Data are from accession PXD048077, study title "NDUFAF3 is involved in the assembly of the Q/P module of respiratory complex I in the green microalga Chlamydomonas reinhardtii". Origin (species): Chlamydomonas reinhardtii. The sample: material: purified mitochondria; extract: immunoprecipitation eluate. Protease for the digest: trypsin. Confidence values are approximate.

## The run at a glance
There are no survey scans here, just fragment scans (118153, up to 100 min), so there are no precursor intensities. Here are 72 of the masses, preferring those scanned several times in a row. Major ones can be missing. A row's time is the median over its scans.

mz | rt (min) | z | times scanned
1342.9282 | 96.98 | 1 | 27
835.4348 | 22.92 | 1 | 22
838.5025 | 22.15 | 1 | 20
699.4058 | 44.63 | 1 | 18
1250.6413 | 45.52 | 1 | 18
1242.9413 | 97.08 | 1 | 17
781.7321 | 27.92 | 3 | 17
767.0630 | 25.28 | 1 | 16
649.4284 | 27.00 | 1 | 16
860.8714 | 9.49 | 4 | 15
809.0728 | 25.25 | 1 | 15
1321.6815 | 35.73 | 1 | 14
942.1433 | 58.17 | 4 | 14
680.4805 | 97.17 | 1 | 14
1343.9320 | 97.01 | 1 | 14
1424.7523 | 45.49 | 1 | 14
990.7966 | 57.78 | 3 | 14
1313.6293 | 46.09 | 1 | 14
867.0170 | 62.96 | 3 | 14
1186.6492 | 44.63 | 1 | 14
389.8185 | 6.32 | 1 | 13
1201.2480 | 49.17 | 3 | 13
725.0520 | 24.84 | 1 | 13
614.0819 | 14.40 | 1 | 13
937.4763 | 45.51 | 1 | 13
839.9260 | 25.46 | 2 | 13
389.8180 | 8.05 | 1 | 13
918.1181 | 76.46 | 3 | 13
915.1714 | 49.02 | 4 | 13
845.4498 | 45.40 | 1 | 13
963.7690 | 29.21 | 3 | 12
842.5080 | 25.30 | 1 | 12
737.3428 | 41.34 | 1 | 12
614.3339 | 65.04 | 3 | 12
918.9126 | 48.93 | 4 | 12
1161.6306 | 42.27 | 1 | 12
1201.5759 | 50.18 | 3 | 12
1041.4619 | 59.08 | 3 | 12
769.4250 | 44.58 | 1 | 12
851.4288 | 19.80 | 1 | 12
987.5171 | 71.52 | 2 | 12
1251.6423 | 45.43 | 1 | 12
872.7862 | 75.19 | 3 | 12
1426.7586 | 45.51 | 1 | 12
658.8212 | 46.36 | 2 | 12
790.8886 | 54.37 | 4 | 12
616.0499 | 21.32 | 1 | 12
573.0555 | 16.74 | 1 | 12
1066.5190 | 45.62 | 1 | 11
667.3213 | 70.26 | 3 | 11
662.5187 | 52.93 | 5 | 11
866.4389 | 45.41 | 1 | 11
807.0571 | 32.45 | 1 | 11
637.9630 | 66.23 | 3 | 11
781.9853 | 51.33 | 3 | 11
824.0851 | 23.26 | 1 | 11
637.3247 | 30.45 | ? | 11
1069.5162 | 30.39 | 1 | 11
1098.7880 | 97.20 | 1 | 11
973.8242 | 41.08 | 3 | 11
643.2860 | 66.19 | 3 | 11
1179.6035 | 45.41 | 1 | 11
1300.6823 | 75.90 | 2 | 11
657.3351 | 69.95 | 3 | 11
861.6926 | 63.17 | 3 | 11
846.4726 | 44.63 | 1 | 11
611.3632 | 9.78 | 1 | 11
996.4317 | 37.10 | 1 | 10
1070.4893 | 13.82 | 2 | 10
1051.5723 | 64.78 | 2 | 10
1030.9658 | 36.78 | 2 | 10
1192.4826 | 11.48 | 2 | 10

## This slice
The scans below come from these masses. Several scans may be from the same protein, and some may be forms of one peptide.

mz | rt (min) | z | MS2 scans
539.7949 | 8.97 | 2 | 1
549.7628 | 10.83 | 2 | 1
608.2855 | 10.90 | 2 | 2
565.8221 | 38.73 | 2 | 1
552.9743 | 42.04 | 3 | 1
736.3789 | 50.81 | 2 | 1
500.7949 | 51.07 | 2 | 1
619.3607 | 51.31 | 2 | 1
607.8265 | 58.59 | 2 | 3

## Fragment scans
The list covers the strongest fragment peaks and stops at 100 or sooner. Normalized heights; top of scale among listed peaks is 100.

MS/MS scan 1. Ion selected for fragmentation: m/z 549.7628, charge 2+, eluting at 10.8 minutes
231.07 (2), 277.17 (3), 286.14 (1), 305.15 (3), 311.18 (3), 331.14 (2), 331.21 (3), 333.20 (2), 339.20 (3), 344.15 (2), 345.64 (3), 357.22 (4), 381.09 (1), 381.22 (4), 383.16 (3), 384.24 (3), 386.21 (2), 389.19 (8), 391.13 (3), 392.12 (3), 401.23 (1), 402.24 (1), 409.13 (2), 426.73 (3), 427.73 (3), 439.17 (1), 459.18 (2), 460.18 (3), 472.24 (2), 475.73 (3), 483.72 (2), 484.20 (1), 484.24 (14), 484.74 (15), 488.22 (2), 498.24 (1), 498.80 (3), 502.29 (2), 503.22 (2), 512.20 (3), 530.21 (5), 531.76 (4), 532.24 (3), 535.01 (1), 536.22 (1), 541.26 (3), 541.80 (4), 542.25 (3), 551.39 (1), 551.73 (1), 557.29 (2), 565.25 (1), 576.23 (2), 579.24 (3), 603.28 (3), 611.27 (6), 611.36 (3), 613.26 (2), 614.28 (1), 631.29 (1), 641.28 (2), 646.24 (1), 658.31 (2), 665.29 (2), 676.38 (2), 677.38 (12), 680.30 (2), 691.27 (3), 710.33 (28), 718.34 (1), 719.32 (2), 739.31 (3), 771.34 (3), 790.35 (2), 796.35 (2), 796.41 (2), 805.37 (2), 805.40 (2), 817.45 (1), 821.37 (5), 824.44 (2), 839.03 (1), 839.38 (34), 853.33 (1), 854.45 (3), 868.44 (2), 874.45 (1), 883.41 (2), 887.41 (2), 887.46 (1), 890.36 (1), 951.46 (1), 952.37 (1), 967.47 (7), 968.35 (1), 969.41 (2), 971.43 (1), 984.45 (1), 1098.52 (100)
Ranked matches:
1) MKEVDDAYK 0.98
Protein: Succinate dehydrogenase [ubiquinone] iron-sulfur subunit, mitochondrial (CHLRE_06g264200v5, A8HX04)
Ions assigned: y5+ 611.27, y6+ +V 710.33, y7+ +E 839.38, y8+ +K 967.47, y8++ 484.24, b3+ +MKE 389.19, b5+ +VD 603.28, y7-H2O+ 821.37, y8-NH3++ 475.73, b7-H2O+ 771.34, p+ 1098.52, internal-EVDD 459.18, internal-KEVD 472.24, y8++ M+1 484.74

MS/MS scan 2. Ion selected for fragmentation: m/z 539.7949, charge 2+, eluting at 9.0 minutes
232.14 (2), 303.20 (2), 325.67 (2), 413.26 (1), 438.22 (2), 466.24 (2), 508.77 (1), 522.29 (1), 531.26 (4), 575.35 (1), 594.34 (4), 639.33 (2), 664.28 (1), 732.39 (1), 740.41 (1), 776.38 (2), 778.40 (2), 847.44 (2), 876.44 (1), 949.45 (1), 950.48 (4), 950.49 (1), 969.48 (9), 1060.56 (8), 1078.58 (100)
Ranked matches:
1) VNRDPGHVGK 0.90
Protein: Succinate dehydrogenase [ubiquinone] iron-sulfur subunit, mitochondrial (CHLRE_06g264200v5, A8HX04)
Ions assigned: y3+ +VGK 303.20, y6+ +PGH 594.34, b6+ 639.33, b7+ +H 776.38, b8++ +V 438.22, y8-H2O+ 847.44, p+ 1078.58

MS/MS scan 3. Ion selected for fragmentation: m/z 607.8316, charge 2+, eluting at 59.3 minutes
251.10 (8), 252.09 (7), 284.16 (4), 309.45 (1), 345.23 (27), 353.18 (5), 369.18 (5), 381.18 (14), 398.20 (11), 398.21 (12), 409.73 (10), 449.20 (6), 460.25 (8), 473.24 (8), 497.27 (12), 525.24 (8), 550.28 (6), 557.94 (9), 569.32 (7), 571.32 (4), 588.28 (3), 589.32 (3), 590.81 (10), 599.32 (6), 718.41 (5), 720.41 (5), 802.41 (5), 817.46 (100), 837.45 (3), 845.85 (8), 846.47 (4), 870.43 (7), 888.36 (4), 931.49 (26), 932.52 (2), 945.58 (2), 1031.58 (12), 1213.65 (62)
Ranked matches:
1) SPVNPIFDLGR 0.99
Protein: NADH-ubiquinone oxidoreductase chain 5 (ND5, P08739)
Ions assigned: y3+ +LGR 345.23, y4+ +D 460.25, y6+ +IF 720.41, y7+ +P 817.46, y8+ +N 931.49, b3+ +SPV 284.16, b8+ 870.43, y5-H2O+ 589.32, b4-NH3+ 381.18, p-NH3++ 599.32, internal-PIFD 473.24

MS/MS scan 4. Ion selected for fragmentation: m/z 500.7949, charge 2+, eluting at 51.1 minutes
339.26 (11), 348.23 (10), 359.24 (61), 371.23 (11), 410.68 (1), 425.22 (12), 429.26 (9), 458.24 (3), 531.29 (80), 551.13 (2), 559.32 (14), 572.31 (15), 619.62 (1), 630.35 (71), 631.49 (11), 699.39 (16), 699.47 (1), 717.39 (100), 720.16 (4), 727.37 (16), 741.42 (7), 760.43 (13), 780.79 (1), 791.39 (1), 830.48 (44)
Ranked matches:
1) GLLSVGN[Deamidated]LRA 0.99
Protein: NADH-ubiquinone oxidoreductase chain 5 (ND5, P08739)
Ions assigned: y3+ +LRA 359.24, y5+ +GN[Deamidated] 531.29, y6+ +V 630.35, y7+ +S 717.39, y8+ +L 830.48, b4+ 371.23, y7-H2O+ 699.39

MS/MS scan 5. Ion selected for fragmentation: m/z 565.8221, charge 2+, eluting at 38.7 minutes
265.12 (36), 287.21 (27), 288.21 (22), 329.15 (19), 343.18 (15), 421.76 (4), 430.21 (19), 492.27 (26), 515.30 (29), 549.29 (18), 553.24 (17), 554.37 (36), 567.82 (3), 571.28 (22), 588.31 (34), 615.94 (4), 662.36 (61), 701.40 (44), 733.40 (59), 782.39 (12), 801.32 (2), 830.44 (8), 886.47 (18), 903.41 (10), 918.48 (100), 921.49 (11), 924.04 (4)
Ranked matches:
1) LVGQALTC[Carbamidomethyl]LR 0.99
Protein: Uncharacterized protein (CHLRE_09g387134v5, A8J116)
Ions assigned: y2+ +LR 288.21, y4+ +TC[Carbamidomethyl] 549.29, y5+ +L 662.36, y6+ +A 733.40, y8+ +GQ 918.48

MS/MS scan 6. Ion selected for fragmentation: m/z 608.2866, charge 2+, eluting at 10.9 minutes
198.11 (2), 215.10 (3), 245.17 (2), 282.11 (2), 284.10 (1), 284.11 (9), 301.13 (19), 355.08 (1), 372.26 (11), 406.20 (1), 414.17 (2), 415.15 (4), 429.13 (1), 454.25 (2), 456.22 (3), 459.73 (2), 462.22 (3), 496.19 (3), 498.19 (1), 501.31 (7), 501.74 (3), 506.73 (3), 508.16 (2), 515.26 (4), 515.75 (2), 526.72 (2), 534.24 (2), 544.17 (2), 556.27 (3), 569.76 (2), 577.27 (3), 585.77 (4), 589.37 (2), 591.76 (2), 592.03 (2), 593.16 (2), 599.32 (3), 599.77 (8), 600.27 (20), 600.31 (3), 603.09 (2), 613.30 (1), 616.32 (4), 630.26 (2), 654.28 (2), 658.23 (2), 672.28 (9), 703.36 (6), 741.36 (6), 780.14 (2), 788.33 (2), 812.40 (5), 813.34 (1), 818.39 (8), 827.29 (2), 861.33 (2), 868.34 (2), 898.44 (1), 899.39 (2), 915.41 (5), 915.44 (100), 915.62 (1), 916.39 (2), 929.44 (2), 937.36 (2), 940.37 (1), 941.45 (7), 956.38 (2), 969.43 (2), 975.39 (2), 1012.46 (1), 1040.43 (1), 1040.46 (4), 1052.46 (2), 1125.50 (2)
Ranked matches:
1) WNPDSDEKPK 0.99
Protein: Succinate dehydrogenase [ubiquinone] iron-sulfur subunit, mitochondrial (CHLRE_06g264200v5, A8HX04)
Ions assigned: y3+ +KPK 372.26, y4+ +E 501.31, y5+ +D 616.32, y6+ +S 703.36, y7+ +D 818.39, y8+ +P 915.44, b2+ +WN 301.13, y9-NH3+ 1012.46, y9-NH3++ 506.73, b2-NH3+ 284.10, b4-NH3+ 496.19, b7-NH3+ 827.29, b9-NH3++ 526.72, p-NH3++ 599.77, internal-PDSD 415.15, internal-PDSDEK 672.28

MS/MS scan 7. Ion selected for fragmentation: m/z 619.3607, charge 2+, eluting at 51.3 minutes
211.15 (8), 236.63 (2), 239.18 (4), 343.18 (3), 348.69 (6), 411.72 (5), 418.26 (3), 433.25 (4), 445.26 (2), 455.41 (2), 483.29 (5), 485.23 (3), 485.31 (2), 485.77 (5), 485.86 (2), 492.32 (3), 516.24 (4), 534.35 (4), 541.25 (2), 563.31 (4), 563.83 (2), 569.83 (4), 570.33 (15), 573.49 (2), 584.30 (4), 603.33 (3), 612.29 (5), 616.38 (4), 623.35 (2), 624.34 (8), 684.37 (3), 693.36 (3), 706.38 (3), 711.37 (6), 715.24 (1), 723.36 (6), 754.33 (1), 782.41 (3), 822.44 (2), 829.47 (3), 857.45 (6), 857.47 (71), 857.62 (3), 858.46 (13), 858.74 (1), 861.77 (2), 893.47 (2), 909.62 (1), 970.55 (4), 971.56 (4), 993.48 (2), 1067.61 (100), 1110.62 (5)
Ranked matches:
1) VAPLPHMFVVK 0.99
Protein: Succinate dehydrogenase [ubiquinone] iron-sulfur subunit, mitochondrial (CHLRE_06g264200v5, A8HX04)
Ions assigned: y4+ 492.32, y5+ +M 623.35, y7+ +PH 857.47, y8+ +L 970.55, y8++ 485.77, y9+ +P 1067.61, y10++ +A 569.83, b8+ 893.47, internal-PHMFV 612.29, internal-PLPHMF 723.36

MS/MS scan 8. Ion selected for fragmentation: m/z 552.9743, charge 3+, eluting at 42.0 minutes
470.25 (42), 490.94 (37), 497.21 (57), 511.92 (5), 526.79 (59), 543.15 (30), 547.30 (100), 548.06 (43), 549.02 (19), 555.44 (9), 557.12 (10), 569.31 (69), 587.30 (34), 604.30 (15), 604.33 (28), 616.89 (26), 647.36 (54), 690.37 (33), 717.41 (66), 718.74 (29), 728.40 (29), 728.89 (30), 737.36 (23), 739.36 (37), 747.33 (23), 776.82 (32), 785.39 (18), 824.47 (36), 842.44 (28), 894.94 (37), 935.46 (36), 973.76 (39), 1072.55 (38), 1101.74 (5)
Ranked matches:
1) VTNLREEPIQLMGR isolated at M+1 0.80
Protein: Uncharacterized protein (CHLRE_09g387134v5, A8J116), if the peptide is right
Ions assigned: y5+ 604.33, y6+ +I 717.41, y9+ +EEP 1072.55, y12++ +NLR 728.40, b7+ 842.44, b8++ +P 470.25, b9++ +I 526.79, b11++ +QL 647.36, y5-NH3+ 587.30

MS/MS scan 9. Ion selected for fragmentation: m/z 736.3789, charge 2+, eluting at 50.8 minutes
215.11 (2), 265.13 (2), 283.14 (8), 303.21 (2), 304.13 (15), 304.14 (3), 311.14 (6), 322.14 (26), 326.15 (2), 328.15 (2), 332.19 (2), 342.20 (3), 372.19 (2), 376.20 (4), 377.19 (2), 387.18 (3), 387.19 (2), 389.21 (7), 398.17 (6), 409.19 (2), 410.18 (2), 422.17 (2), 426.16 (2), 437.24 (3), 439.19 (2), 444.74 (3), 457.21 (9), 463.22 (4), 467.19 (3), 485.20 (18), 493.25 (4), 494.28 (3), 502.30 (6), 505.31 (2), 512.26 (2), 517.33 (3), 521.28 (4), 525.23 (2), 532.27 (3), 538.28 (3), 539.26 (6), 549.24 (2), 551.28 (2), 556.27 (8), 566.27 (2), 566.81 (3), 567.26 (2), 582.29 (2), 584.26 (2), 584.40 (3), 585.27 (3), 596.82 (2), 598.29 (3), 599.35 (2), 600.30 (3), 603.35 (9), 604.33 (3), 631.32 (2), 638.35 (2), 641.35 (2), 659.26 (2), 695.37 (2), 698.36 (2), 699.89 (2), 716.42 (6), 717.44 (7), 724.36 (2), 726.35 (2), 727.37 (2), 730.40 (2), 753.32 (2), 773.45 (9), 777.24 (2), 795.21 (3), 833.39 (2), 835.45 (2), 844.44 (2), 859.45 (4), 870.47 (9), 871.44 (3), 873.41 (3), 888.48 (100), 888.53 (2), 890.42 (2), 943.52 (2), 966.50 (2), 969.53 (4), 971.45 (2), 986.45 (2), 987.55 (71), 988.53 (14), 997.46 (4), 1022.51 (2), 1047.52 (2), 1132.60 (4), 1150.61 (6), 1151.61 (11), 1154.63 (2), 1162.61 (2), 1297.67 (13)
Ranked matches: no reliable match

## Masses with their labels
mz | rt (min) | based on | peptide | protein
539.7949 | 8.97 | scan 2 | VNRDPGHVGK | Succinate dehydrogenase [ubiquinone] iron-sulfur subunit, mitochondrial (A8HX04)
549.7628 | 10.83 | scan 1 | MKEVDDAYK | Succinate dehydrogenase [ubiquinone] iron-sulfur subunit, mitochondrial (A8HX04)
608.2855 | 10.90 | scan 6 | WNPDSDEKPK | Succinate dehydrogenase [ubiquinone] iron-sulfur subunit, mitochondrial (A8HX04)
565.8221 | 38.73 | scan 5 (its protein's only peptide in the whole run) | LVGQALTC[Carbamidomethyl]LR | Uncharacterized protein (A8J116) (rests on one peptide)
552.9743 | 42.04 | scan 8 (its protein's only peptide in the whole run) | VTNLREEPIQLMGR isolated at M+1 (uncertain) | Uncharacterized protein (A8J116), if the peptide is right (rests on one peptide)
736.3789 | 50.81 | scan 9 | unassigned | -
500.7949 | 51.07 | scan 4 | GLLSVGN[Deamidated]LRA | ND5
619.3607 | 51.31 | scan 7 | VAPLPHMFVVK | Succinate dehydrogenase [ubiquinone] iron-sulfur subunit, mitochondrial (A8HX04)
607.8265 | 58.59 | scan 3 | SPVNPIFDLGR | ND5

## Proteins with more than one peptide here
- Scans 1, 2, 6 and 7: 4 peptides of Succinate dehydrogenase [ubiquinone] iron-sulfur subunit, mitochondrial (CHLRE_06g264200v5, A8HX04). These scans cover residues 65-74, 134-154 and 246-254 of its 291 residues.
- Scans 3 and 4: 2 peptides of NADH-ubiquinone oxidoreductase chain 5 (ND5, P08739). These scans cover residues 518-528 and 537-546 of its 546 residues.